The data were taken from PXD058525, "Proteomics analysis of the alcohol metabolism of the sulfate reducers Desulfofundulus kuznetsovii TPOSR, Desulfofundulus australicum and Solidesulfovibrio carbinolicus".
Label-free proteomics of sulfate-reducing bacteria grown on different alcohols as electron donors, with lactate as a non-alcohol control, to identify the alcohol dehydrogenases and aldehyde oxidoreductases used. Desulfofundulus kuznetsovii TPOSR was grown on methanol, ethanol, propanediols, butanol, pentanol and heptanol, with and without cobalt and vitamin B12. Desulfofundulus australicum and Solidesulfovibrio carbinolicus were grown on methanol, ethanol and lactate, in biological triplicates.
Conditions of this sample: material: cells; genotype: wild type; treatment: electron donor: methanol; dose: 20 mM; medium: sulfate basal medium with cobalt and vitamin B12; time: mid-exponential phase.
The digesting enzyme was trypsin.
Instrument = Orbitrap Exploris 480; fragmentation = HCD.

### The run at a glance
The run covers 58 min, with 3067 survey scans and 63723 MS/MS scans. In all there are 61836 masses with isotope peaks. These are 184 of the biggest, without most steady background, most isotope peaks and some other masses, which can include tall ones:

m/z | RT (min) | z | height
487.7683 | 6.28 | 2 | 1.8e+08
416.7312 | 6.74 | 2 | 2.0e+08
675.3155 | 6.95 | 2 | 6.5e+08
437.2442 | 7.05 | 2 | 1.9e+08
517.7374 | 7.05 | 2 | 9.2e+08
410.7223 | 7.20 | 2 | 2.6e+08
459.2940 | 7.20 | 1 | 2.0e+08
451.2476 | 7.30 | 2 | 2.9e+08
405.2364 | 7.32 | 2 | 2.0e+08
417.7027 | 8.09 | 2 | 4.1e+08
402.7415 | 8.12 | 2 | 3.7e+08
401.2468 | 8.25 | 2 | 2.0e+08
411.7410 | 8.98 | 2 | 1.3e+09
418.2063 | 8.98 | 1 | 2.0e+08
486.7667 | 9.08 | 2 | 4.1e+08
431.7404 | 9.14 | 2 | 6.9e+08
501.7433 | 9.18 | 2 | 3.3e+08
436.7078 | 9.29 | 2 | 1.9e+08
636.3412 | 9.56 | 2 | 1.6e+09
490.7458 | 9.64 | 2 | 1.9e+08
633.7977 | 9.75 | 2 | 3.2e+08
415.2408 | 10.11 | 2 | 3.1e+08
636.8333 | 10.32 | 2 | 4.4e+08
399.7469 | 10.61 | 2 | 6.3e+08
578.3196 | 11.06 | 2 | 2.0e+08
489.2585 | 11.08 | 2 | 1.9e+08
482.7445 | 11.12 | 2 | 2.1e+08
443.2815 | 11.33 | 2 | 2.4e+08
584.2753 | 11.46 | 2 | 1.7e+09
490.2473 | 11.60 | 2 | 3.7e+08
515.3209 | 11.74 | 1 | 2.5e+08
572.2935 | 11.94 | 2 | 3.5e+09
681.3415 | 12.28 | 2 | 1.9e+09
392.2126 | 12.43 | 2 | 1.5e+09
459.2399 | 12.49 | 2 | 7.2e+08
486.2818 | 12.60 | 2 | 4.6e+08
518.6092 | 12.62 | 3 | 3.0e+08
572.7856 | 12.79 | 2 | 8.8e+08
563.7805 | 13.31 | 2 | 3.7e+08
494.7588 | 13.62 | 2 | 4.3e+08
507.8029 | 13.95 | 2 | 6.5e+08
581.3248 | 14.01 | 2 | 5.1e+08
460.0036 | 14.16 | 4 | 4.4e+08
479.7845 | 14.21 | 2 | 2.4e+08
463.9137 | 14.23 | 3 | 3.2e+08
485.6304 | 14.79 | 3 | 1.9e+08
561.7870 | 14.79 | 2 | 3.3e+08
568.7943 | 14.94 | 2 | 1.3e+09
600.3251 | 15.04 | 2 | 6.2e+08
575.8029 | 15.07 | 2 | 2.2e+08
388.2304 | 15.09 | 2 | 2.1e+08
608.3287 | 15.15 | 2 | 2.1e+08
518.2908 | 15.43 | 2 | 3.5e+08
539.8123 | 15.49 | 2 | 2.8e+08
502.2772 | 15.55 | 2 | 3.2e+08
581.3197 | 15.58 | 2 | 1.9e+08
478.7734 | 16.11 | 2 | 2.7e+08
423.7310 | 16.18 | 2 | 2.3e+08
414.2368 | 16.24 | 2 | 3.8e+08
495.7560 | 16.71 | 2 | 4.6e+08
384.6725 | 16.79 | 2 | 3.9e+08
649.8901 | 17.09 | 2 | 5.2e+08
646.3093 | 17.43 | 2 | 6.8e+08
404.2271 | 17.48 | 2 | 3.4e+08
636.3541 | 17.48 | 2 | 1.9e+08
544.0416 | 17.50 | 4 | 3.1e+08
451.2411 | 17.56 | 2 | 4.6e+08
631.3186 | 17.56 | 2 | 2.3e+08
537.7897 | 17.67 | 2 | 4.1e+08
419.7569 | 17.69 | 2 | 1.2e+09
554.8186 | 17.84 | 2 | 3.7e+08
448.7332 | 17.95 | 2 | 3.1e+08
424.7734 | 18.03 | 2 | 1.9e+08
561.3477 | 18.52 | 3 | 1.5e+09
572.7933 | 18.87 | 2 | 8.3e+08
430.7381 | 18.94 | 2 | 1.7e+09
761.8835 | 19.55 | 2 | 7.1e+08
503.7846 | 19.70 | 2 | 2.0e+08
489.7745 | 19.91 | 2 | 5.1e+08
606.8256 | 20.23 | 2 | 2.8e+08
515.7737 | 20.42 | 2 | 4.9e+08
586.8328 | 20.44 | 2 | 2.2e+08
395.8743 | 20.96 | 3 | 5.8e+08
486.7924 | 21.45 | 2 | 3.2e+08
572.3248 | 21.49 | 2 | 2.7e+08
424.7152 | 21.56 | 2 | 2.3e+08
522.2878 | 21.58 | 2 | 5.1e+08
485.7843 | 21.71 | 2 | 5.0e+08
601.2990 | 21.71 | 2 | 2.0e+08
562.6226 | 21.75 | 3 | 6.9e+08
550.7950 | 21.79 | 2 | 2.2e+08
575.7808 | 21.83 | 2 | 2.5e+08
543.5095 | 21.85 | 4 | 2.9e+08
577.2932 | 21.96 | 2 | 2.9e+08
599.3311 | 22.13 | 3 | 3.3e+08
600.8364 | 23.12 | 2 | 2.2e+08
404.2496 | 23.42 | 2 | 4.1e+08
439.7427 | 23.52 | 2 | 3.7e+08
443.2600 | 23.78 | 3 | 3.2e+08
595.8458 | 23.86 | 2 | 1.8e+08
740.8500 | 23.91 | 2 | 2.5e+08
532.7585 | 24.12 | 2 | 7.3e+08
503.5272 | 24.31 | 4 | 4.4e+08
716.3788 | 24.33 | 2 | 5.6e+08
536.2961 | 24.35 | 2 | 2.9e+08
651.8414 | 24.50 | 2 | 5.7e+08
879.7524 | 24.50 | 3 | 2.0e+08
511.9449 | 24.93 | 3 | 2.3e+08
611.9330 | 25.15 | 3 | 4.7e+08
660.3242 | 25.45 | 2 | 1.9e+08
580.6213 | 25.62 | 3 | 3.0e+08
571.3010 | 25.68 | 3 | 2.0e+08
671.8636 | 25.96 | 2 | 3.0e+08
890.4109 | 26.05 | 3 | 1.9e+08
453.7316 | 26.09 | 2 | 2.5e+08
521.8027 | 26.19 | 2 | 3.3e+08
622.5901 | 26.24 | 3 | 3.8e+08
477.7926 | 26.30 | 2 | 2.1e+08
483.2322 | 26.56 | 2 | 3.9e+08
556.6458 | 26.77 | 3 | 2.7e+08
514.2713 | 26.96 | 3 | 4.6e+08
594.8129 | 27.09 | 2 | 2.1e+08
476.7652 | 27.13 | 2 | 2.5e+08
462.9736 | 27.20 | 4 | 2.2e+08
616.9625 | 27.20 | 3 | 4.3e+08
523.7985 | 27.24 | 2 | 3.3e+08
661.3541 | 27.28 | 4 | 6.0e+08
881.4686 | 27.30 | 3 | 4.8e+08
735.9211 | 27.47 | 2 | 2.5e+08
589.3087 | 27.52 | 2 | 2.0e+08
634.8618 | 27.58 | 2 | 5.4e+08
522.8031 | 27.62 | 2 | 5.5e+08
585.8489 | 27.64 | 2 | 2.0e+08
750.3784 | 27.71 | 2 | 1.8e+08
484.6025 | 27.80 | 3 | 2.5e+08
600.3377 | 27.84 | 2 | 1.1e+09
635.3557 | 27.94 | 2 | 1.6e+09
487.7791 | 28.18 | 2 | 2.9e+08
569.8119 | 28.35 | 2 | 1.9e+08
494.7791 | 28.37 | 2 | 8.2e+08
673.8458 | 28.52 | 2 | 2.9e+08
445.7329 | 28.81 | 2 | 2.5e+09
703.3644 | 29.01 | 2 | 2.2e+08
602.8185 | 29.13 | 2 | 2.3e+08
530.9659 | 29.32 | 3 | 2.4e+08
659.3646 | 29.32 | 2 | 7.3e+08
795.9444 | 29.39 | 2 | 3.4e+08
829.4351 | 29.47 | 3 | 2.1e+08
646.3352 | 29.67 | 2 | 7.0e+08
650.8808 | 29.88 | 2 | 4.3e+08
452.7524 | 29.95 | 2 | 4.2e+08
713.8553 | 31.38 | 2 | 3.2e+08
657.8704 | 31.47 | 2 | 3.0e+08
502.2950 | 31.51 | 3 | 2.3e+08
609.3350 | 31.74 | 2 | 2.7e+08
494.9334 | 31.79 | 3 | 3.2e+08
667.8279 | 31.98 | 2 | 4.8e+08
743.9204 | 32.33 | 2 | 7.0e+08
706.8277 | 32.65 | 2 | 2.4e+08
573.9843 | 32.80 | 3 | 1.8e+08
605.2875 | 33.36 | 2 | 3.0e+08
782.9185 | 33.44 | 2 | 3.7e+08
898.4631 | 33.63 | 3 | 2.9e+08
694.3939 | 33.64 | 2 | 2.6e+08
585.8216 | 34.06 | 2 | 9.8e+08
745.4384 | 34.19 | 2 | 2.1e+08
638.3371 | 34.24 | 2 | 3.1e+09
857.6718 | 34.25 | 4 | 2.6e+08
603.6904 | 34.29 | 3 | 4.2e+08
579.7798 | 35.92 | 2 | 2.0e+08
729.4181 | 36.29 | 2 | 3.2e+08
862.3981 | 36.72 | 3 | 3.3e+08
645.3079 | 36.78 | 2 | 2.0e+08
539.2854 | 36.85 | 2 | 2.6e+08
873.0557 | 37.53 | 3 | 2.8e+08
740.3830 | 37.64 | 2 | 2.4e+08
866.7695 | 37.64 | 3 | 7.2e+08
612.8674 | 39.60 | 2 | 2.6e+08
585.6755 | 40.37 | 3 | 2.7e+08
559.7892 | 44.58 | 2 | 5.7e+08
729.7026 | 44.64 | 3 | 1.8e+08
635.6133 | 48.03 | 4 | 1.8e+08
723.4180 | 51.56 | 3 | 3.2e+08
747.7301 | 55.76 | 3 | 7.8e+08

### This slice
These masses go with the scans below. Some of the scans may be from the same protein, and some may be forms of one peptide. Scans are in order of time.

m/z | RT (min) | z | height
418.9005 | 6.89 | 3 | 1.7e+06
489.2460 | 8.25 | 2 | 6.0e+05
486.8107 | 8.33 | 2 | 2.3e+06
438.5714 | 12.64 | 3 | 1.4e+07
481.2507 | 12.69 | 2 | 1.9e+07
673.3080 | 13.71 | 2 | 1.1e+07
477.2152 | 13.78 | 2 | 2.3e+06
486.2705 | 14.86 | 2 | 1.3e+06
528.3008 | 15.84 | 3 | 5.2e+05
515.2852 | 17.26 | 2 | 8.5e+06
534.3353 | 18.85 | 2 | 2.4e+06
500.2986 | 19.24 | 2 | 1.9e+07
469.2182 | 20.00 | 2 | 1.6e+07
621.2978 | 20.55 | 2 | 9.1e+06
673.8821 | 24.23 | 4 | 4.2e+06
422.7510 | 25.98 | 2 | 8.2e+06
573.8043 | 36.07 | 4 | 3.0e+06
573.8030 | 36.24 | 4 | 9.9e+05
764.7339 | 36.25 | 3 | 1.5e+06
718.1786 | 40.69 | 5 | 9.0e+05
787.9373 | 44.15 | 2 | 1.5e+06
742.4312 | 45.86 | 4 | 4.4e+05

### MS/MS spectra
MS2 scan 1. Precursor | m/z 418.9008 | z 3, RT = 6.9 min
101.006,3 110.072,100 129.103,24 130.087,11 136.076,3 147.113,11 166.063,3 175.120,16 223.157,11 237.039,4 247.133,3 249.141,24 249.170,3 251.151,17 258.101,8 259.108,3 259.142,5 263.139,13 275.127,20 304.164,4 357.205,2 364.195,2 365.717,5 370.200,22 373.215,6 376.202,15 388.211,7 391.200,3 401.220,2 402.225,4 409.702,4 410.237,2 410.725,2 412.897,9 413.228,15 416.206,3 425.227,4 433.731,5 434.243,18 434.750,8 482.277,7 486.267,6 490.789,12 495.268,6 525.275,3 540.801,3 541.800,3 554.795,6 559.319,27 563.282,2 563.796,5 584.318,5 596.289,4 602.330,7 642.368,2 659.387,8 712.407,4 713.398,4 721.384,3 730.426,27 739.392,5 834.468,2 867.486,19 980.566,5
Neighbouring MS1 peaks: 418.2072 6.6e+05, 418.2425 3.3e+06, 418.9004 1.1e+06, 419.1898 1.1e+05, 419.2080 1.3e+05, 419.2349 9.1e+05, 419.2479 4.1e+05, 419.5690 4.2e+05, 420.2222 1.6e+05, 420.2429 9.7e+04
What each peak is: y1 +K = 147.113, y5 = 659.387, y6 +A = 730.426, y6²⁺ = 365.717, y7 +H = 867.486, y7²⁺ = 434.243, y8 +L = 980.566, y8²⁺ = 490.789, y9²⁺ +H = 559.319, y9³⁺ = 373.215, b2 +HH = 275.127, b3 +L = 388.211, b4 +H = 525.275, b4²⁺ = 263.139, b7²⁺ +ANR = 433.731, b9²⁺ +IE = 554.795, y1-H2O = 129.103, y1-NH3 = 130.087, y5-NH3 = 642.368, y6-NH3 = 713.398, y6-NH3²⁺ = 357.205, y8-NH3²⁺ = 482.277, b3-H2O = 370.200, a2 = 247.133, p-H2O³⁺ = 412.897, p-NH3³⁺ = 413.228, internal HL-CO = 223.157, internal HL = 251.151, imm H = 110.072
Candidate: HHLHANRIEK
Posterior probability: 99%

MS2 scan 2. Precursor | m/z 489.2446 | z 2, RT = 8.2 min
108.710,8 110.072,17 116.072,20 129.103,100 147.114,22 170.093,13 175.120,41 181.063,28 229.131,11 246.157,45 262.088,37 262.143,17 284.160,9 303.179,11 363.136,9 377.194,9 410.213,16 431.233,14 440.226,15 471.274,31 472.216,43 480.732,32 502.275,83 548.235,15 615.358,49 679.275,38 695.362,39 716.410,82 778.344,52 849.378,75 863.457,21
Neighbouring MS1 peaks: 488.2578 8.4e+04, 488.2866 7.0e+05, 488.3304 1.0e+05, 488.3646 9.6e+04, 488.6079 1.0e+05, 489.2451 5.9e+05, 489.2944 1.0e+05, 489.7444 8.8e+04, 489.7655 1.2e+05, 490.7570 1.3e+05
What each peak is: y1 +R = 175.120, y2 +Q = 303.179, y3 +Q = 431.233, y4 +A = 502.275, y5 +I = 615.358, y6 +T = 716.410, b2 +NM(ox) = 262.088, b3 +T = 363.136, p-NH3²⁺ = 480.732
Candidate: NM(ox)TIAQQR
Posterior probability: 90%

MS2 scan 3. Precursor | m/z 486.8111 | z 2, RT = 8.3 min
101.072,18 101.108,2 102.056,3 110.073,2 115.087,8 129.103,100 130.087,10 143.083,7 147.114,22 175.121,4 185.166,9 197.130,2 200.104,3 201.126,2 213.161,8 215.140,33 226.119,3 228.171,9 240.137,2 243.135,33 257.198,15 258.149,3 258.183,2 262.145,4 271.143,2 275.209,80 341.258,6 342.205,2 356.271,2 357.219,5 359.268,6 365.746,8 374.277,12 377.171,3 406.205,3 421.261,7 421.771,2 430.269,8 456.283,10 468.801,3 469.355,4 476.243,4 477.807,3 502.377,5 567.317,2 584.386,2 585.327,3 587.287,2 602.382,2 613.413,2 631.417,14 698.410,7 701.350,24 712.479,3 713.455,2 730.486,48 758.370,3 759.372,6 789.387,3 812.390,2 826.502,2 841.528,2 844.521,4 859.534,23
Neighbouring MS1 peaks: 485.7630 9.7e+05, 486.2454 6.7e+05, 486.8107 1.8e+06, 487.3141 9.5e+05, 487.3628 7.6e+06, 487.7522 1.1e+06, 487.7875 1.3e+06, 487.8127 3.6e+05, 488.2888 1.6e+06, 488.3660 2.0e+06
What each peak is: y1 +K = 147.114, y2 +K = 275.209, y3 +V = 374.277, y4 +K = 502.377, y5 +E = 631.417, y6 +V = 730.486, y6²⁺ = 365.746, y7 +E = 859.534, y7²⁺ = 430.269, b2 +LE = 243.135, b3 +V = 342.205, b6 +EKV = 698.410, b7 +K = 826.502, y1-H2O = 129.103, y1-NH3 = 130.087, y2-H2O = 257.198, y2-NH3 = 258.183, y3-H2O = 356.271, y5-H2O = 613.413, y6-H2O = 712.479, y6-NH3 = 713.455, y7-H2O = 841.528, y7-H2O²⁺ = 421.261, a2 = 215.140, p-H2O²⁺ = 477.807, internal KV = 228.171, internal VEKV = 456.283, imm K = 101.108, imm E = 102.056
Candidate: LEVEKVKK
Posterior probability: 99%

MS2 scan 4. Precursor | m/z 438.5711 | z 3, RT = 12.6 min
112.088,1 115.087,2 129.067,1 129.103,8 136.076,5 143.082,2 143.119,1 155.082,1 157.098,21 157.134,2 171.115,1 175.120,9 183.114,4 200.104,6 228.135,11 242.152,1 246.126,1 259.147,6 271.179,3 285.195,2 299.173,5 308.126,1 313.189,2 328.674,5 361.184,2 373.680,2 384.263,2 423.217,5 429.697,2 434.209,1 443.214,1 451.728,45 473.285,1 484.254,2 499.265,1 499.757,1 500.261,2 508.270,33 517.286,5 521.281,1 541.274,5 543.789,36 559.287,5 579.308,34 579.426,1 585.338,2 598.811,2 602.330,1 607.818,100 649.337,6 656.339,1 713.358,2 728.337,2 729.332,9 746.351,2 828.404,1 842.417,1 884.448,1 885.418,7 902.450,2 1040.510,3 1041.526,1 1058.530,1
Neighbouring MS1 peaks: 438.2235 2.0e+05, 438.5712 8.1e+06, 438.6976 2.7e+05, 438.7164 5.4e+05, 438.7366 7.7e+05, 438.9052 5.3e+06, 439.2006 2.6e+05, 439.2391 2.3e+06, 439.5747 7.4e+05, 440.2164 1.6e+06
What each peak is: y1 +R = 175.120, y3 +GE = 361.184, y4 +R = 517.286, y4²⁺ = 259.147, y7 +GGD = 746.351, y7²⁺ = 373.680, y8²⁺ +V = 423.217, y9 +G = 902.450, y9²⁺ = 451.728, y10²⁺ +I = 508.270, y11²⁺ +A = 543.789, y12²⁺ +A = 579.308, y13²⁺ +G = 607.818, b2 +VG = 157.098, b3 +A = 228.135, b4 +A = 299.173, y4-NH3 = 500.261, y7-NH3 = 729.332, y8-NH3 = 828.404, y9-NH3 = 885.418, y9-NH3²⁺ = 443.214, y10-NH3²⁺ = 499.757, y13-H2O²⁺ = 598.811, a2 = 129.103, a4 = 271.179, internal AA-CO = 115.087, internal GA = 129.067, internal AA = 143.082, internal IG-CO = 143.119, internal IG = 171.115, internal GAA = 200.104, internal AIG = 242.152, internal GAAI = 313.189, imm R-NH3 = 112.088
Candidate: VGAAIGVGGDRGER
Posterior probability: 99%

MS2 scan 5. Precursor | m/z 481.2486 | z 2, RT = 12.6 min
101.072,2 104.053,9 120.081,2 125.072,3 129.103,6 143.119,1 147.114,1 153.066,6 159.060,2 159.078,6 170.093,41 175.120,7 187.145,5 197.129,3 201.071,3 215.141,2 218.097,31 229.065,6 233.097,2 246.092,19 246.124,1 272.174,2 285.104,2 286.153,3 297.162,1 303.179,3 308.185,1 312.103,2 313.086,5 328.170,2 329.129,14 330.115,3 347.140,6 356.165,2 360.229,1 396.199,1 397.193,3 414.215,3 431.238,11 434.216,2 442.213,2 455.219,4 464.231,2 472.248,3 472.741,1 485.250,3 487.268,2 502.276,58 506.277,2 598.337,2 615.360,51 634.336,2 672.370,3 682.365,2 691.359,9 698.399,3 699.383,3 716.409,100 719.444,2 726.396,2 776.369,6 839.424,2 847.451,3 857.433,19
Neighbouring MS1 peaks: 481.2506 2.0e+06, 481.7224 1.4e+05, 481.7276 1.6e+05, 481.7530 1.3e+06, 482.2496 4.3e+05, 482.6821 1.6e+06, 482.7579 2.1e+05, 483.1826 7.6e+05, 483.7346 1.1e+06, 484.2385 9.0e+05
Against scan 2, the neutral mass is about 15.99 Da lighter. Recurring here: that scan's y1, y2, y3, y4, y5 and y6. Shifted by that mass: that scan's b2 to 246.092, b3 to 347.140.
What each peak is: y1 +R = 175.120, y2 +Q = 303.179, y3 +Q = 431.238, y4 +A = 502.276, y5 +I = 615.360, y5²⁺ = 308.185, y6 +T = 716.409, y7 +M = 847.451, b2 +NM = 246.092, b3 +T = 347.140, y2-NH3 = 286.153, y3-NH3 = 414.215, y4-NH3 = 485.250, y5-NH3 = 598.337, y6-H2O = 698.399, y6-NH3 = 699.383, b2-NH3 = 229.065, b3-H2O = 329.129, b3-NH3 = 330.115, b4-H2O = 442.213, a2 = 218.097, p-H2O²⁺ = 472.248, p-NH3²⁺ = 472.741, internal TI-CO = 187.145, internal TI-H2O = 197.129, internal TI = 215.141, internal MT = 233.097, imm Q = 101.072, imm M = 104.053
Candidate: NMTIAQQR
Posterior probability: 99%

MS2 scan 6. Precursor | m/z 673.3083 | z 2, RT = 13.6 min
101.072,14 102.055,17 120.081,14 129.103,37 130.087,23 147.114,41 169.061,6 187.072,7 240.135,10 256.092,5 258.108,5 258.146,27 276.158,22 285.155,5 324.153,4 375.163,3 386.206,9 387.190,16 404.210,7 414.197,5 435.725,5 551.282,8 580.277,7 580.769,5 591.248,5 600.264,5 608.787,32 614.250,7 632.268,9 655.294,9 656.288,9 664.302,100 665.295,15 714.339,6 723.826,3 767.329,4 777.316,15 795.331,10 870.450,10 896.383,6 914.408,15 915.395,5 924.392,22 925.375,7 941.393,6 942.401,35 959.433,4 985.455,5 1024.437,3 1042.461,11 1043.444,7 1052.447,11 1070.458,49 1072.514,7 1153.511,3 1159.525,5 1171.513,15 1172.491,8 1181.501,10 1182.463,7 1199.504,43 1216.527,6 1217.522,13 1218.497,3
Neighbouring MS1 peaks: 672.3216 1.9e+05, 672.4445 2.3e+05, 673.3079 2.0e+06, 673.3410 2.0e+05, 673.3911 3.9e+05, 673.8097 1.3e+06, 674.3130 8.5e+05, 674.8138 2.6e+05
What each peak is: y1 +K = 147.114, y2 +E = 276.158, y4 +FQ = 551.282, y6 +RY = 870.450, y6²⁺ = 435.725, y8 +SD = 1072.514, y9²⁺ +S = 580.277, y10²⁺ +G = 608.787, b2 +EG = 187.072, b6 = 632.268, b7 +Y = 795.331, b8 +F = 942.401, b9 +Q = 1070.458, b10 +E = 1199.504, y1-H2O = 129.103, y1-NH3 = 130.087, y2-H2O = 258.146, y3-H2O = 386.206, y3-NH3 = 387.190, b2-H2O = 169.061, b3-H2O = 256.092, b6-H2O = 614.250, b7-H2O = 777.316, b8-H2O = 924.392, b8-NH3 = 925.375, b9-H2O = 1052.447, b10-H2O = 1181.501, b10-NH3 = 1182.463, b10-H2O²⁺ = 591.248, a1 = 102.055, a8 = 914.408, a9 = 1042.461, a10 = 1171.513, p-H2O²⁺ = 664.302, internal QE = 258.108, imm Q = 101.072, imm F = 120.081
Candidate: EGSSDRYFQEK
Posterior probability: 99%

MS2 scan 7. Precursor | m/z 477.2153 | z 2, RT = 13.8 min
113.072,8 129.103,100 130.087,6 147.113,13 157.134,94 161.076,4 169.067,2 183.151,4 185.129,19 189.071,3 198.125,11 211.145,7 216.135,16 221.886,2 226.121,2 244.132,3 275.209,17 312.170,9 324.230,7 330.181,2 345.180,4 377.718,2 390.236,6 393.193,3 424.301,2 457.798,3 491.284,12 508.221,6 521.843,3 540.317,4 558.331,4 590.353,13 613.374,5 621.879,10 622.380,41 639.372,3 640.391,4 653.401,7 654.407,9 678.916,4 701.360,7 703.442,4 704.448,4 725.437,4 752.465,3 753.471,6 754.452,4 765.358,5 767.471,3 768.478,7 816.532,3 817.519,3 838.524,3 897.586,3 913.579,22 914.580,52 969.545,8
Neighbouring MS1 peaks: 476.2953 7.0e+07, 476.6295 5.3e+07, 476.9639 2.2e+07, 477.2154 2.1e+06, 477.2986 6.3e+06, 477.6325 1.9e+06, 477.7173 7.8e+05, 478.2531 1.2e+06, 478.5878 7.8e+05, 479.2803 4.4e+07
What each peak is: y3 +AM(ox)R = 393.193, y4 +D = 508.221, y7 +GSI = 765.358, b2 +GM = 189.071, y7-CH4SO = 701.360, a2 = 161.076
Candidate: GMGSIDAM(ox)R
Posterior probability: 90%

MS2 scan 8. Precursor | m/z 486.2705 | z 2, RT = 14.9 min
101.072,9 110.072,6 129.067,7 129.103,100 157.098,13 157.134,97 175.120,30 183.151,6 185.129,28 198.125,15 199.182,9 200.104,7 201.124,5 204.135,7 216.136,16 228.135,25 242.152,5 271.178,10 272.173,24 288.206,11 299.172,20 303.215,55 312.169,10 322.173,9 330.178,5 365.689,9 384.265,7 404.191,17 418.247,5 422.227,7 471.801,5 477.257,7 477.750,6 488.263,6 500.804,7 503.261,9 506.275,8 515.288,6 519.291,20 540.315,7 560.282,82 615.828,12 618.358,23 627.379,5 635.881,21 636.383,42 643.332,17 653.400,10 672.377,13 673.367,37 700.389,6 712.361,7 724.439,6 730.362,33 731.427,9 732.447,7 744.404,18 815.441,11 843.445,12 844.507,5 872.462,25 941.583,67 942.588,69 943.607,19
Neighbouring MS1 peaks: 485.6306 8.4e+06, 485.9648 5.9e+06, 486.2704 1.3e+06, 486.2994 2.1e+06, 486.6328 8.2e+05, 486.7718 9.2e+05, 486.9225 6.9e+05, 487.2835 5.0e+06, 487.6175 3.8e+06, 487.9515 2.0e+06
Compared with scan 4, the neutral mass is about 342.17 Da lighter. Recurring here: that scan's b2, b3, b4 and y1. Moved by the same mass: that scan's y7 to 404.191 (y4 here), y9 to 560.282 (y6 here).
What each peak is: y1 +R = 175.120, y4 +GGD = 404.191, y5 +V = 503.261, y6 +G = 560.282, y7 +I = 673.367, y8 +A = 744.404, y9 +A = 815.441, y10 +G = 872.462, b2 +VG = 157.098, b3 +A = 228.135, b4 +A = 299.172, a2 = 129.103, a4 = 271.178, internal GAA = 200.104, internal AIG = 242.152
Candidate: VGAAIGVGGDR
Posterior probability: 99%

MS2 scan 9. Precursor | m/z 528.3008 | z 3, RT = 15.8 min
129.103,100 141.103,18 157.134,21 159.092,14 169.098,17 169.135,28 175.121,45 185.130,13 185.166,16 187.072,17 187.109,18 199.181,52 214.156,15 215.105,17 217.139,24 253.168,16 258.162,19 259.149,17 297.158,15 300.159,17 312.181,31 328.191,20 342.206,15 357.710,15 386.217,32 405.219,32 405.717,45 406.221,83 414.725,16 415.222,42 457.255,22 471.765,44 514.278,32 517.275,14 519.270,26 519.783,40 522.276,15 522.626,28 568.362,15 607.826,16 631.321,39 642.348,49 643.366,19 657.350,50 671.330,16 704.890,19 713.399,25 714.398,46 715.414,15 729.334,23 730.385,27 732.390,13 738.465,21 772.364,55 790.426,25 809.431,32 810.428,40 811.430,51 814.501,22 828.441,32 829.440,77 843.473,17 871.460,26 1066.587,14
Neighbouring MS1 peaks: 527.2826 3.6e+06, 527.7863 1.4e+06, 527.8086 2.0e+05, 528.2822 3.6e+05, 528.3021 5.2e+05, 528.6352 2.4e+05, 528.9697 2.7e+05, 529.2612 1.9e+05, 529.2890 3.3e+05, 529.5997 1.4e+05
Against scan 4, this peptide measures about 269.19 Da heavier. Shared peaks include that scan's y1, y4, y4²⁺ and y13²⁺. Moved by the same mass: scan 4's b4 to 568.362 (b6 here).
What each peak is: y1 +R = 175.121, y4 +RGE = 517.275, y4²⁺ = 259.149, y13²⁺ = 607.826, y14²⁺ +V = 657.350, b3²⁺ +LRV = 185.130, b6 +GAA = 568.362, b8 +IG = 738.465, b12 = 1066.587, b15²⁺ +RGE = 704.890, y6-H2O = 671.330, y7-NH3 = 729.334, b2-NH3 = 253.168, p-NH3³⁺ = 522.626
Candidate: LRVGAAIGVGGDRGER
Posterior probability: 90%

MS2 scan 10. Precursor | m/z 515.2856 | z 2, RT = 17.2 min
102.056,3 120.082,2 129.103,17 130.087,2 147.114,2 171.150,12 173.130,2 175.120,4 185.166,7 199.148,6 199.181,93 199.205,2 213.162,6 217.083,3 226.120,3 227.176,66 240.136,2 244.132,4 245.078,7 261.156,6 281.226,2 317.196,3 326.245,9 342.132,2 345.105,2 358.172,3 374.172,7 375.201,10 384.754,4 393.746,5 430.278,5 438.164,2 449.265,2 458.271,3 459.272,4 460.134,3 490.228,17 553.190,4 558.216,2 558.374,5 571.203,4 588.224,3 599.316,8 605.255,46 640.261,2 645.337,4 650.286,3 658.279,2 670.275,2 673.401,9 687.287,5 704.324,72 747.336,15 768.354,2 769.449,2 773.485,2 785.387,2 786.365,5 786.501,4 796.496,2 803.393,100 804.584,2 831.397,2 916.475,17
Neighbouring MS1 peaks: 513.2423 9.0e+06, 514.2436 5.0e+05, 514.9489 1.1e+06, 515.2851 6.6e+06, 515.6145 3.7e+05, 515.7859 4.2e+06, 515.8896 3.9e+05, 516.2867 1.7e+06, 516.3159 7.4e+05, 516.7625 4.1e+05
What each peak is: y1 +K = 147.114, y2 +N = 261.156, y3 +N = 375.201, y4 +D = 490.228, y5 +D = 605.255, y6 +V = 704.324, y7 +V = 803.393, y8 +L = 916.475, b2 +LL = 227.176, b3 +V = 326.245, y1-H2O = 129.103, y1-NH3 = 130.087, y2-NH3 = 244.132, y3-NH3 = 358.172, y5-NH3 = 588.224, y7-H2O = 785.387, y7-NH3 = 786.365, a2 = 199.181, internal LV-CO = 185.166, internal LV = 213.162, internal DDN = 345.105
Candidate: LLVVDDNNK
Posterior probability: 99%

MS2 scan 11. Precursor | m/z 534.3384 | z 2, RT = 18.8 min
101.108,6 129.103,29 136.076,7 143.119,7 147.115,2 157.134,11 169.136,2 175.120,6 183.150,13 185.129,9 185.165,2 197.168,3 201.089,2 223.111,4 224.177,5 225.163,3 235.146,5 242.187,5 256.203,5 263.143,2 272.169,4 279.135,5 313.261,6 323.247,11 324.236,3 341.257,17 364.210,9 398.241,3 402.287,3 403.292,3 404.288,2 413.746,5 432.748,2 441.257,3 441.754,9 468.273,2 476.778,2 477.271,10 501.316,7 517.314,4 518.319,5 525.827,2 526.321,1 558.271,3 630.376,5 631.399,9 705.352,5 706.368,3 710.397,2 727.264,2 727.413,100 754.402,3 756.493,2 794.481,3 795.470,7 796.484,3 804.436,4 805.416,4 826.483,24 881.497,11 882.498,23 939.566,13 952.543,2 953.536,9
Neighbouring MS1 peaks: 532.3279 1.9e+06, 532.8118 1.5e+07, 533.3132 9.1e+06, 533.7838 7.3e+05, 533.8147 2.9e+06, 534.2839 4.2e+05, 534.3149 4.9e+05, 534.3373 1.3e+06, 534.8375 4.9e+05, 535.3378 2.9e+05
What each peak is: y1 +R = 175.120, y5 = 501.316, y7 +PE = 727.413, y7²⁺ = 364.210, y8 +V = 826.483, y8²⁺ = 413.746, y9 +L = 939.566, b2 +KL = 242.187, b3 +V = 341.257, b2-H2O = 224.177, b2-NH3 = 225.163, b3-H2O = 323.247, a1 = 101.108, a3 = 313.261, p-NH3²⁺ = 525.827
Candidate: KLVPEGIVGR
Posterior probability: 99%

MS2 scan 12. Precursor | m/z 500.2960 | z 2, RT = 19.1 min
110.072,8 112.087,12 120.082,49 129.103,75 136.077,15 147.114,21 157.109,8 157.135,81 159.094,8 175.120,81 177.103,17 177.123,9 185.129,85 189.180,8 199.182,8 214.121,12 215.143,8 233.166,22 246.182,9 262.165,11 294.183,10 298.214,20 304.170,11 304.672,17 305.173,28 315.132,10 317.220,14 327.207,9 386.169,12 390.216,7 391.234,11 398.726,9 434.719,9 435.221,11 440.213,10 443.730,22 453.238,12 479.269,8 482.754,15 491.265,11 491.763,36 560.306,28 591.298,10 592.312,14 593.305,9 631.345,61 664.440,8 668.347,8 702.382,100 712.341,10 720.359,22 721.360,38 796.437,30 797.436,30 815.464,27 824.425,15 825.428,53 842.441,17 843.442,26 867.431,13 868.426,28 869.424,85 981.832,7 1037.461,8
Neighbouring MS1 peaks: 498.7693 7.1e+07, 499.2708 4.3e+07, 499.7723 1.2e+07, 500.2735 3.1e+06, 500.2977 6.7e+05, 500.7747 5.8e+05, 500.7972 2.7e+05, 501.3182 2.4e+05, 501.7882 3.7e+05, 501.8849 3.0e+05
What each peak is: y1 +K = 147.114, y2 +V = 246.182, y3 +A = 317.220, y6 +GAD = 560.306, y7 +A = 631.345, y8 +A = 702.382, y9 +I = 815.464, b2 +AL = 185.129, b3 +I = 298.214, y1-H2O = 129.103, a2 = 157.135, internal AGAD = 315.132
Candidate: ALIAAGADAVK
Posterior probability: 99%

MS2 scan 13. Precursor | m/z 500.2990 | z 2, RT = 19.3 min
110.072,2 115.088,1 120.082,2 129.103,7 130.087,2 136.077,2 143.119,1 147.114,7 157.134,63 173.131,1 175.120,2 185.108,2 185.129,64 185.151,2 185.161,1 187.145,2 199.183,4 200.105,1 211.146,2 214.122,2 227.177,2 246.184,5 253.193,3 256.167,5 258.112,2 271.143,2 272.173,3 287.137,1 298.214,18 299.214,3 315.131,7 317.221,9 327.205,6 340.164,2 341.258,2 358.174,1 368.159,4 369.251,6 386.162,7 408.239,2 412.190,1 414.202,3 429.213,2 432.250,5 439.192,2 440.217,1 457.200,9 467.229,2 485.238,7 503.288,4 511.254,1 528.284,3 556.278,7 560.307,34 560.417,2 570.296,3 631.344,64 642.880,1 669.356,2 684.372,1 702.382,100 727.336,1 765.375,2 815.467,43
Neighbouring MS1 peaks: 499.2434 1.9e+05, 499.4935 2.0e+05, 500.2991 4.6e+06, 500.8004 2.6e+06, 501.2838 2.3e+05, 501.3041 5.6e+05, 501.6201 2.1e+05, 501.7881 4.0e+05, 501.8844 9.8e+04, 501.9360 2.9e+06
The same precursor as scan 12 and at about the same time. The peaks in common include that scan's b3, y1, y2, y3, y6, y7, y8 and y9.
What each peak is: y1 +K = 147.114, y2 +V = 246.184, y3 +A = 317.221, y4 +D = 432.250, y5 +A = 503.288, y6 +G = 560.307, y7 +A = 631.344, y8 +A = 702.382, y9 +I = 815.467, y9²⁺ = 408.239, b2 +AL = 185.129, b3 +I = 298.214, b4 +A = 369.251, y1-H2O = 129.103, y1-NH3 = 130.087, y8-H2O = 684.372, a2 = 157.134, a4 = 341.258, internal LI-CO = 199.183, internal AAG = 200.105, internal LI = 227.177, internal IAA = 256.167, internal ADA = 258.112, internal AAGA = 271.143, internal AGAD = 315.131
Candidate: ALIAAGADAVK
Posterior probability: 99%

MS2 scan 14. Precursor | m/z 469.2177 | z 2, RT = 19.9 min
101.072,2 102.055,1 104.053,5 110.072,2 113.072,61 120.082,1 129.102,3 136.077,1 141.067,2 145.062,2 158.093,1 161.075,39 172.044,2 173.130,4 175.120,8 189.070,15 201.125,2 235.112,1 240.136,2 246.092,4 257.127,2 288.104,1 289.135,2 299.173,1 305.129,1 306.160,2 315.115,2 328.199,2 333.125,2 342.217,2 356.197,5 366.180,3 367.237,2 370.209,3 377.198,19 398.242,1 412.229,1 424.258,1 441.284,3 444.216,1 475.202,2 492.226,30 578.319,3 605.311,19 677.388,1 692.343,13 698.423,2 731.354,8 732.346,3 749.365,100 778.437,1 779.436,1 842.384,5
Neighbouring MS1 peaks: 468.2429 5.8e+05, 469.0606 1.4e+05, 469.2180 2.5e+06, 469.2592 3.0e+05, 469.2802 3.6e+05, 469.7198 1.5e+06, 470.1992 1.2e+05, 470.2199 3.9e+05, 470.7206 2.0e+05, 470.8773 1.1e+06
Compared with scan 7, this peptide measures about 16.00 Da lighter. Recurring here: that scan's b2. Shifted by that mass: that scan's y3 to 377.198, y4 to 492.226, y7 to 749.365.
What each peak is: y1 +R = 175.120, y2 +M = 306.160, y3 +A = 377.198, y4 +D = 492.226, y5 +I = 605.311, y6 +S = 692.343, y7 +G = 749.365, b2 +GM = 189.070, b3 +G = 246.092, b4 +S = 333.125, y1-NH3 = 158.093, y2-NH3 = 289.135, y4-NH3 = 475.202, y7-H2O = 731.354, y7-H2O²⁺ = 366.180, b4-H2O = 315.115, a2 = 161.075, a4 = 305.129, internal GS = 145.062, internal SI-CO = 173.130, internal SI = 201.125, imm M = 104.053
Candidate: GMGSIDAMR
Posterior probability: 99%
Likely also present: QGLSLETVSDKTK (3+, m/z 469.26): b3 = 299.173, y5 = 578.319, y6 = 677.388, y7 = 778.437

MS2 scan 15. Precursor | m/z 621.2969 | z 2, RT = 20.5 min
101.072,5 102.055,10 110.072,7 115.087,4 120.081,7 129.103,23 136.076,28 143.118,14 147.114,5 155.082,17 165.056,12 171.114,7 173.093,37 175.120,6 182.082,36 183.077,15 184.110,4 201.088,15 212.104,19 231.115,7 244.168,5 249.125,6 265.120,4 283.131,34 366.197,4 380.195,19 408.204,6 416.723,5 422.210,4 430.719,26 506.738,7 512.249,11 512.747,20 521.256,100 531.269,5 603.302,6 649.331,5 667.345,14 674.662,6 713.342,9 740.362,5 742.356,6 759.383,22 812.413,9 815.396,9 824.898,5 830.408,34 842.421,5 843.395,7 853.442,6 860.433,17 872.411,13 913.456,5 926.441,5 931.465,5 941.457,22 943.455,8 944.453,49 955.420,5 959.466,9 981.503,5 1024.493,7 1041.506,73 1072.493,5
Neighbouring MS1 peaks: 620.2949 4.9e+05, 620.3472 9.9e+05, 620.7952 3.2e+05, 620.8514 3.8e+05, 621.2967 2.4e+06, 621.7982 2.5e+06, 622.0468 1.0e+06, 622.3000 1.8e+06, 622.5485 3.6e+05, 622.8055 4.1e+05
What each peak is: y1 +Y = 182.082, y2 +T = 283.131, y5 +RVE = 667.345, y7 +NY = 944.453, y8 +P = 1041.506, y8²⁺ = 521.256, b2 +EA = 201.088, b8 = 959.466, y2-H2O = 265.120, y5-H2O = 649.331, y7-H2O = 926.441, y8-H2O²⁺ = 512.249, y8-NH3²⁺ = 512.747, b2-H2O = 183.077, b6-H2O = 713.342, b7-H2O = 812.413, b8-H2O = 941.457, a1 = 102.055, a2 = 173.093, a8 = 931.465, internal PN-CO = 184.110, internal PN = 212.104, internal PNYR = 531.269, internal PNYRVE = 759.383, imm Y = 136.076
Candidate: EAPNYRVETY
Posterior probability: 99%

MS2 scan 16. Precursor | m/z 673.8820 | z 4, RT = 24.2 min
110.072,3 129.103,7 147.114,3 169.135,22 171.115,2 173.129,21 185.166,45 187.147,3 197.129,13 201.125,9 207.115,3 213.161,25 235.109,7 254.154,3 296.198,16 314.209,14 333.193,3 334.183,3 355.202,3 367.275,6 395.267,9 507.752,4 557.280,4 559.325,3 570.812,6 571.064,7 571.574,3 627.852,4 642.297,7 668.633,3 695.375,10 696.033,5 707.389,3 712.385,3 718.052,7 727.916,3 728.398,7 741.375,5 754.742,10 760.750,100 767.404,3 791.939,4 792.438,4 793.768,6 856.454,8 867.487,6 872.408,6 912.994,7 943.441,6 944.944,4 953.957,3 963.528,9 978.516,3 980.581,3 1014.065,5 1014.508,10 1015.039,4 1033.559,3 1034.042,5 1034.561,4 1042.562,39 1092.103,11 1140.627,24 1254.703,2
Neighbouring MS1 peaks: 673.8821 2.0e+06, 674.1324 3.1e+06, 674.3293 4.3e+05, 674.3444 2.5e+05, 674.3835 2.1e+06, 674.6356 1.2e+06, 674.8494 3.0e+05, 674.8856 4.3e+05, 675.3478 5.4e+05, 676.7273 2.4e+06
Compared with scan 1, the neutral mass is about 1437.82 Da heavier. The peaks in common include that scan's y1, y7, y8 and y9²⁺.
What each peak is: y1 +K = 147.114, y7 = 867.487, y8 +L = 980.581, y9²⁺ +H = 559.325, y10 +H = 1254.703, y10²⁺ = 627.852, y13²⁺ +EAK = 791.939, y14²⁺ +E = 856.454, y15²⁺ +L = 912.994, y16²⁺ +T = 963.528, y17²⁺ +T = 1014.065, y18²⁺ +G = 1042.562, y18³⁺ = 695.375, y19²⁺ +V = 1092.103, y19³⁺ = 728.398, y20²⁺ +P = 1140.627, y20³⁺ = 760.750, y21³⁺ +V = 793.768, b2 +LV = 213.161, b3 +T = 314.209, y1-H2O = 129.103, y18-H2O²⁺ = 1033.559, y18-NH3²⁺ = 1034.042, b3-H2O = 296.198, b4-H2O = 395.267, a2 = 185.166, internal VP-CO = 169.135, internal VT-CO = 173.129, internal VP = 197.129, internal VT = 201.125, internal PVG = 254.154, internal PVGT = 355.202, imm H = 110.072, y13²⁺ 13C = 792.438
Candidate: LVTVPVGTTLEEAKHHLHANRIEK
Posterior probability: 99%

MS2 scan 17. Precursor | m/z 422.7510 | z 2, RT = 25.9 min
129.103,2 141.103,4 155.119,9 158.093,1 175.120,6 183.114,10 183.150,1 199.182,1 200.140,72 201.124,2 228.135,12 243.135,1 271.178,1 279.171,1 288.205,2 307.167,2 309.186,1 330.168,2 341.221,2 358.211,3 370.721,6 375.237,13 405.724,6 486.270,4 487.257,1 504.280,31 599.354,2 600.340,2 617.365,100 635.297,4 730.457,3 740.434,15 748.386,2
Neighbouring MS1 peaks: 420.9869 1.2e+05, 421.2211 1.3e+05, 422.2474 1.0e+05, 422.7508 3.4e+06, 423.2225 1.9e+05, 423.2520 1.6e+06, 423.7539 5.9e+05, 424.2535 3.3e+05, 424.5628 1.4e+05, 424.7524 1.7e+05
What each peak is: y1 +R = 175.120, y2 +I = 288.205, y3 +S = 375.237, y4 +E = 504.280, y5 +L = 617.365, y5²⁺ = 309.186, y6 +I = 730.457, b2 +NI = 228.135, b3 +L = 341.221, y1-NH3 = 158.093, y2-NH3 = 271.178, y3-NH3 = 358.211, y4-H2O = 486.270, y4-NH3 = 487.257, y5-H2O = 599.354, y5-NH3 = 600.340, a2 = 200.140, internal SI-H2O = 183.114, internal SI = 201.124, internal LE = 243.135, internal LES = 330.168
Candidate: NILESIR
Posterior probability: 95%

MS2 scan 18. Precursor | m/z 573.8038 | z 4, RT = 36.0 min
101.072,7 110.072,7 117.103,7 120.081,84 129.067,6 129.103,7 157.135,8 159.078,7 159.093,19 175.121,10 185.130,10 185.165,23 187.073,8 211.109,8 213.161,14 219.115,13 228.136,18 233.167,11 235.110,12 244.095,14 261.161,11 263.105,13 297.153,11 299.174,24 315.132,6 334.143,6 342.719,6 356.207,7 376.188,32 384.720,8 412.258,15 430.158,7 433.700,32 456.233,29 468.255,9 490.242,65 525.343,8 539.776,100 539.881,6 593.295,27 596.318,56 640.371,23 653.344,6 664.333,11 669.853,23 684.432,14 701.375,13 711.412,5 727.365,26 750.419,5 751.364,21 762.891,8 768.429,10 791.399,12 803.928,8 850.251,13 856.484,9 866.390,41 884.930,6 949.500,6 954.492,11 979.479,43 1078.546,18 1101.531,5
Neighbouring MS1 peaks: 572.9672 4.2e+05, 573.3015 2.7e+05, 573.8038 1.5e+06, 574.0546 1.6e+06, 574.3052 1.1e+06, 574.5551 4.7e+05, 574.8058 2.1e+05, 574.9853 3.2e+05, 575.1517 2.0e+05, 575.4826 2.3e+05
What each peak is: y1 +R = 175.121, y4 +GHS = 456.233, y5 +H = 593.295, y5²⁺ = 297.153, y6 +A = 664.333, y7 +S = 751.364, y7²⁺ = 376.188, y8 +D = 866.390, y8²⁺ = 433.700, y9 +L = 979.479, y9²⁺ = 490.242, y10 +V = 1078.546, y10²⁺ = 539.776, y11²⁺ +L = 596.318, y12²⁺ +F = 669.853, y13²⁺ +D = 727.365, y14²⁺ +A = 762.891, y15²⁺ +G = 791.399, b2 +VQ = 228.136, b3 +A = 299.174, b4 +L = 412.258, b5 +L = 525.343, b6 +D = 640.371, b7 +A = 711.412, b8 +G = 768.429, b10 +AD = 954.492, b2-NH3 = 211.109, b8-H2O = 750.419, internal AG = 129.067, internal AL-CO = 157.135, internal SA = 159.078, internal AL = 185.130, internal LV-CO = 185.165, internal DA = 187.073, internal LV = 213.161, internal FL-CO = 233.167, internal DF-CO = 235.110, internal DAG = 244.095, internal FL = 261.161, internal DF = 263.105, internal DAGA = 315.132, internal ADF = 334.143, imm Q = 101.072, imm H = 110.072, imm F = 120.081
Candidate: VQALLDAGADFLVLDSAHGHSR
Posterior probability: 99%

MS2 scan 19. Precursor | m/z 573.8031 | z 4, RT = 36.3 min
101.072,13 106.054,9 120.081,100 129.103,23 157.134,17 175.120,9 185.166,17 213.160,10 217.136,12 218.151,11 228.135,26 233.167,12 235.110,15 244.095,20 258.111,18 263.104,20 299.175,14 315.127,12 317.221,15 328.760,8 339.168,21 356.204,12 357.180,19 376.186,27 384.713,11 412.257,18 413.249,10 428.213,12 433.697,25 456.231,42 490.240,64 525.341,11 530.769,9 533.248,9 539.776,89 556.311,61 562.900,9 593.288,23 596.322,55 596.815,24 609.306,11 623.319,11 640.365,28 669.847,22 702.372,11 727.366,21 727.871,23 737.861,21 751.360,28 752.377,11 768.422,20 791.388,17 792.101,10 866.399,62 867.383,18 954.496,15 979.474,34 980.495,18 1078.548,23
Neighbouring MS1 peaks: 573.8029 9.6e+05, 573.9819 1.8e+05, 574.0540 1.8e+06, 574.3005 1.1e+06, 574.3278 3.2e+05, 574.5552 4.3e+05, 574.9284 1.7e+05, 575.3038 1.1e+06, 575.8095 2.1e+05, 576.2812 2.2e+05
Same precursor as scan 18 and at about the same time. The peaks in common include scan 18's y9, y9²⁺, y10, y10²⁺, y11²⁺, y12²⁺, y13²⁺ and y15²⁺.
What each peak is: y1 +R = 175.120, y4 +GHS = 456.231, y5 +H = 593.288, y7 +SA = 751.360, y7²⁺ = 376.186, y8 +D = 866.399, y8²⁺ = 433.697, y9 +L = 979.474, y9²⁺ = 490.240, y10 +V = 1078.548, y10²⁺ = 539.776, y11²⁺ +L = 596.322, y12²⁺ +F = 669.847, y13²⁺ +D = 727.366, y15²⁺ +GA = 791.388, b2 +VQ = 228.135, b3 +A = 299.175, b4 +L = 412.257, b5 +L = 525.341, b6 +D = 640.365, b8 +AG = 768.422, b10 +AD = 954.496, y10-H2O²⁺ = 530.769, internal LV-CO = 185.166, internal LV = 213.160, internal DF-CO = 235.110, internal DAG = 244.095, internal DF = 263.104, internal LDAG = 357.180, imm Q = 101.072, imm F = 120.081, y13²⁺ 13C = 727.871
Candidate: VQALLDAGADFLVLDSAHGHSR
Posterior probability: 99%

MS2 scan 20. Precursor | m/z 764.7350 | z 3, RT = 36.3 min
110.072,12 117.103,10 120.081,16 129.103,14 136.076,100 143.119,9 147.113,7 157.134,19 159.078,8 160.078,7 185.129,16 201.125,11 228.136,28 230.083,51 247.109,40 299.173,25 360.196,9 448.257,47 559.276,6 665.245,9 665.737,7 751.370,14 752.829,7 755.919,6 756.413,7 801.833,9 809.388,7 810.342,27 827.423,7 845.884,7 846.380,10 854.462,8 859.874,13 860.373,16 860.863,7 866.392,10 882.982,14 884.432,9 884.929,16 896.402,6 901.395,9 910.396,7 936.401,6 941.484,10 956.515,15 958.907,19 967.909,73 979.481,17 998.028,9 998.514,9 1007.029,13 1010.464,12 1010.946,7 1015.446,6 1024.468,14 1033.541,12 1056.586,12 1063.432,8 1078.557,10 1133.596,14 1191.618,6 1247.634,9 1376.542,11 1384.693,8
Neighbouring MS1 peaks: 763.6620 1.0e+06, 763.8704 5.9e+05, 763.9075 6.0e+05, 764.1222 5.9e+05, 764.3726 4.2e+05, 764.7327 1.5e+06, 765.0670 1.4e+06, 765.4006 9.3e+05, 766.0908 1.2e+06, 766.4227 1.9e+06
The same neutral mass as scan 19, in a different charge state and at about the same time. Shared peaks include that scan's b2, b3, y7, y8, y9 and y10.
What each peak is: y7 = 751.370, y8 +D = 866.392, y9 +L = 979.481, y10 +V = 1078.557, y11 +L = 1191.618, y17²⁺ = 884.432, b2 +VQ = 228.136, b3 +A = 299.173, b20-H2O²⁺ = 1007.029, imm H = 110.072, imm F = 120.081, y17²⁺ 13C = 884.929
Candidate: VQALLDAGADFLVLDSAHGHSR
Posterior probability: 90%

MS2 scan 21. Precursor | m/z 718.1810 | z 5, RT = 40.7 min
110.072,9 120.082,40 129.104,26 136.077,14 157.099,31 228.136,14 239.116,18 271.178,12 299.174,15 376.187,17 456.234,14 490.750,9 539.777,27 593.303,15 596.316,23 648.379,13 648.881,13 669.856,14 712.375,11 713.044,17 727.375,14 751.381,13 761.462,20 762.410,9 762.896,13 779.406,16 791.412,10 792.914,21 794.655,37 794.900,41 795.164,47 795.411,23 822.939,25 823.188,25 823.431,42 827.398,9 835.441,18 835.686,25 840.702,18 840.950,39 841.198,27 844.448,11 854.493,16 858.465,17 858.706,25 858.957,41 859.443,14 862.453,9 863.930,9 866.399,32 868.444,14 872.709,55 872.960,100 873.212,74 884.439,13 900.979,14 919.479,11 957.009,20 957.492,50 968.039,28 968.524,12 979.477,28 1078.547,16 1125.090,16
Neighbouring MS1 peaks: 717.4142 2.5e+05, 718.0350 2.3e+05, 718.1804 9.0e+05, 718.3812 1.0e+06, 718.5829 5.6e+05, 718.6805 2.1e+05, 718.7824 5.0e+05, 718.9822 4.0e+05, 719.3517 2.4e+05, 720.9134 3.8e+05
Against scan 18, the neutral mass is about 1294.68 Da heavier. Recurring here: scan 18's y9, y10, y10²⁺, y11²⁺, y12²⁺, y13²⁺, y14²⁺ and y15²⁺.
What each peak is: y4 = 456.234, y5 +H = 593.303, y7 +SA = 751.381, y7²⁺ = 376.187, y8 +D = 866.399, y9 +L = 979.477, y10 +V = 1078.547, y10²⁺ = 539.777, y11²⁺ +L = 596.316, y12²⁺ +F = 669.856, y13²⁺ +D = 727.375, y14²⁺ +A = 762.896, y15²⁺ +G = 791.412, y17²⁺ +DA = 884.439, b2 +VG = 157.099, b3 +A = 228.136, b4 +A = 299.174, b20²⁺ = 968.039, b24²⁺ = 1125.090, b10-H2O = 779.406, a2 = 129.104, a4 = 271.178, imm H = 110.072, imm F = 120.082
Candidate: VGAAIGVGGDRGERVQALLDAGADFLVLDSAHGHSR
Posterior probability: 90%

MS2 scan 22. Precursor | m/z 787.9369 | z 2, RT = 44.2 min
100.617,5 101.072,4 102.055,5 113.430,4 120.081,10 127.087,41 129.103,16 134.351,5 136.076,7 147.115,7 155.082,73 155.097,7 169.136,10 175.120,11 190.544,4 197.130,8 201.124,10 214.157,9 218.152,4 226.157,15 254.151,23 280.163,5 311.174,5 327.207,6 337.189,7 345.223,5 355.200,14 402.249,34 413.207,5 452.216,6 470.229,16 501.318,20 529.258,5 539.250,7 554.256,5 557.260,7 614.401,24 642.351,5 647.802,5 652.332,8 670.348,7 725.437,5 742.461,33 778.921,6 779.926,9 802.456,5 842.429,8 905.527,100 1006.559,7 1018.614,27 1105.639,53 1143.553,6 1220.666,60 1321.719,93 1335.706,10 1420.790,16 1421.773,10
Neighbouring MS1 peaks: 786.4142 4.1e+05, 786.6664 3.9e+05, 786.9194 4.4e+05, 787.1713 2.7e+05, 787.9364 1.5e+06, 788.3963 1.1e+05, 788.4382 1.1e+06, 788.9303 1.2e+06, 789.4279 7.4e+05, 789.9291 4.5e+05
What each peak is: y1 +R = 175.120, y3 +GL = 345.223, y4 +G = 402.249, y5 +V = 501.318, y6 +L = 614.401, y7 +Q = 742.461, y8 +Y = 905.527, y9 +I = 1018.614, y10 +S = 1105.639, y11 +D = 1220.666, y12 +T = 1321.719, y13 +V = 1420.790, b2 +GP = 155.082, b3 +V = 254.151, b4 +T = 355.200, b5 +D = 470.229, b6 +S = 557.260, b7 +I = 670.348, y7-NH3 = 725.437, b4-H2O = 337.189, b5-H2O = 452.216, b6-H2O = 539.250, b7-H2O = 652.332, a2 = 127.087, a3 = 226.157, a4 = 327.207, a7 = 642.351, p-H2O²⁺ = 778.921, internal PV-CO = 169.136, internal PV = 197.130, internal VT = 201.124, internal PVTD = 413.207, imm Q = 101.072, imm Y = 136.076
Candidate: GPVTDSIYQLVGGLR
Posterior probability: 99%

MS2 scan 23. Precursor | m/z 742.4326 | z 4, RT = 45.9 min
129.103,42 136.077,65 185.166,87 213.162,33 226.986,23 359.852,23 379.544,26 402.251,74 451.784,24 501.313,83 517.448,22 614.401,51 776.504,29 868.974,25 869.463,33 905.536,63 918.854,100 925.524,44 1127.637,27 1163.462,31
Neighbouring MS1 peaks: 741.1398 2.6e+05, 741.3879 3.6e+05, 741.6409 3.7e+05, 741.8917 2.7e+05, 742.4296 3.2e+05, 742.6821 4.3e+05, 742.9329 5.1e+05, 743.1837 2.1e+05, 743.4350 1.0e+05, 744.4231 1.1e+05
Against scan 22, the neutral mass is about 1391.84 Da heavier. Recurring here: scan 22's y4, y5, y6 and y8.
What each peak is: y4 = 402.251, y5 +V = 501.313, y6 +L = 614.401, y8 +YQ = 905.536, y17²⁺ = 925.524, y26³⁺ = 918.854, b2 +LV = 213.162, a2 = 185.166, imm Y = 136.077
Candidate: LVPEGIVGRVPFKGPVTDSIYQLVGGLR
Posterior probability: 60%

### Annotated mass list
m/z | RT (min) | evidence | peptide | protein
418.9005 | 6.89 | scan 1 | HHLHANRIEK | guaB
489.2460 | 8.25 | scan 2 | NM(ox)TIAQQR | guaB
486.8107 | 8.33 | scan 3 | LEVEKVKK | guaB
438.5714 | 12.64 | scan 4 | VGAAIGVGGDRGER | guaB
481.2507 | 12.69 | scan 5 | NMTIAQQR | guaB
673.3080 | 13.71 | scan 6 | EGSSDRYFQEK | guaB
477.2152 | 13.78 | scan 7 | GMGSIDAM(ox)R | guaB
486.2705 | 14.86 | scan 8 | VGAAIGVGGDR | guaB
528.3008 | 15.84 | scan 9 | LRVGAAIGVGGDRGER | guaB
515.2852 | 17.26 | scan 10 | LLVVDDNNK | guaB
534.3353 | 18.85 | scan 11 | KLVPEGIVGR | guaB
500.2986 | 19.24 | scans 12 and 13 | ALIAAGADAVK | guaB
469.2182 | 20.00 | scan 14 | GMGSIDAMR | guaB
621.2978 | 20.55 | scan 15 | EAPNYRVETY | guaB
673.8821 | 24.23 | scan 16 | LVTVPVGTTLEEAKHHLHANRIEK | guaB
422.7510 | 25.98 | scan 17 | NILESIR | guaB
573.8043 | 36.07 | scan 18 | VQALLDAGADFLVLDSAHGHSR | guaB
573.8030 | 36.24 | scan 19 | VQALLDAGADFLVLDSAHGHSR | guaB
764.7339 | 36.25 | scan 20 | VQALLDAGADFLVLDSAHGHSR | guaB
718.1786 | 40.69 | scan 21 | VGAAIGVGGDRGERVQALLDAGADFLVLDSAHGHSR | guaB
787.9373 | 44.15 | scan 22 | GPVTDSIYQLVGGLR | guaB
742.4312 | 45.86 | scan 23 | LVPEGIVGRVPFKGPVTDSIYQLVGGLR (uncertain) | guaB, if the peptide is right

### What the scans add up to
- Scans 1, 2, 3, 4, 5, 6, 7, 8, 9, 10, 11, 12, 13, 14, 15, 16, 17, 18, 19, 20, 21 and 22: 17 peptides of Inosine-5'-monophosphate dehydrogenase (guaB, A0A4P6HQZ5, Solidesulfovibrio carbinolicus). These scans cover residues 73-88, 157-189, 216-260, 284-294, 385-404, 407-416, 421-435 and 476-485 of its 485 residues. Scan 23 may belong here too.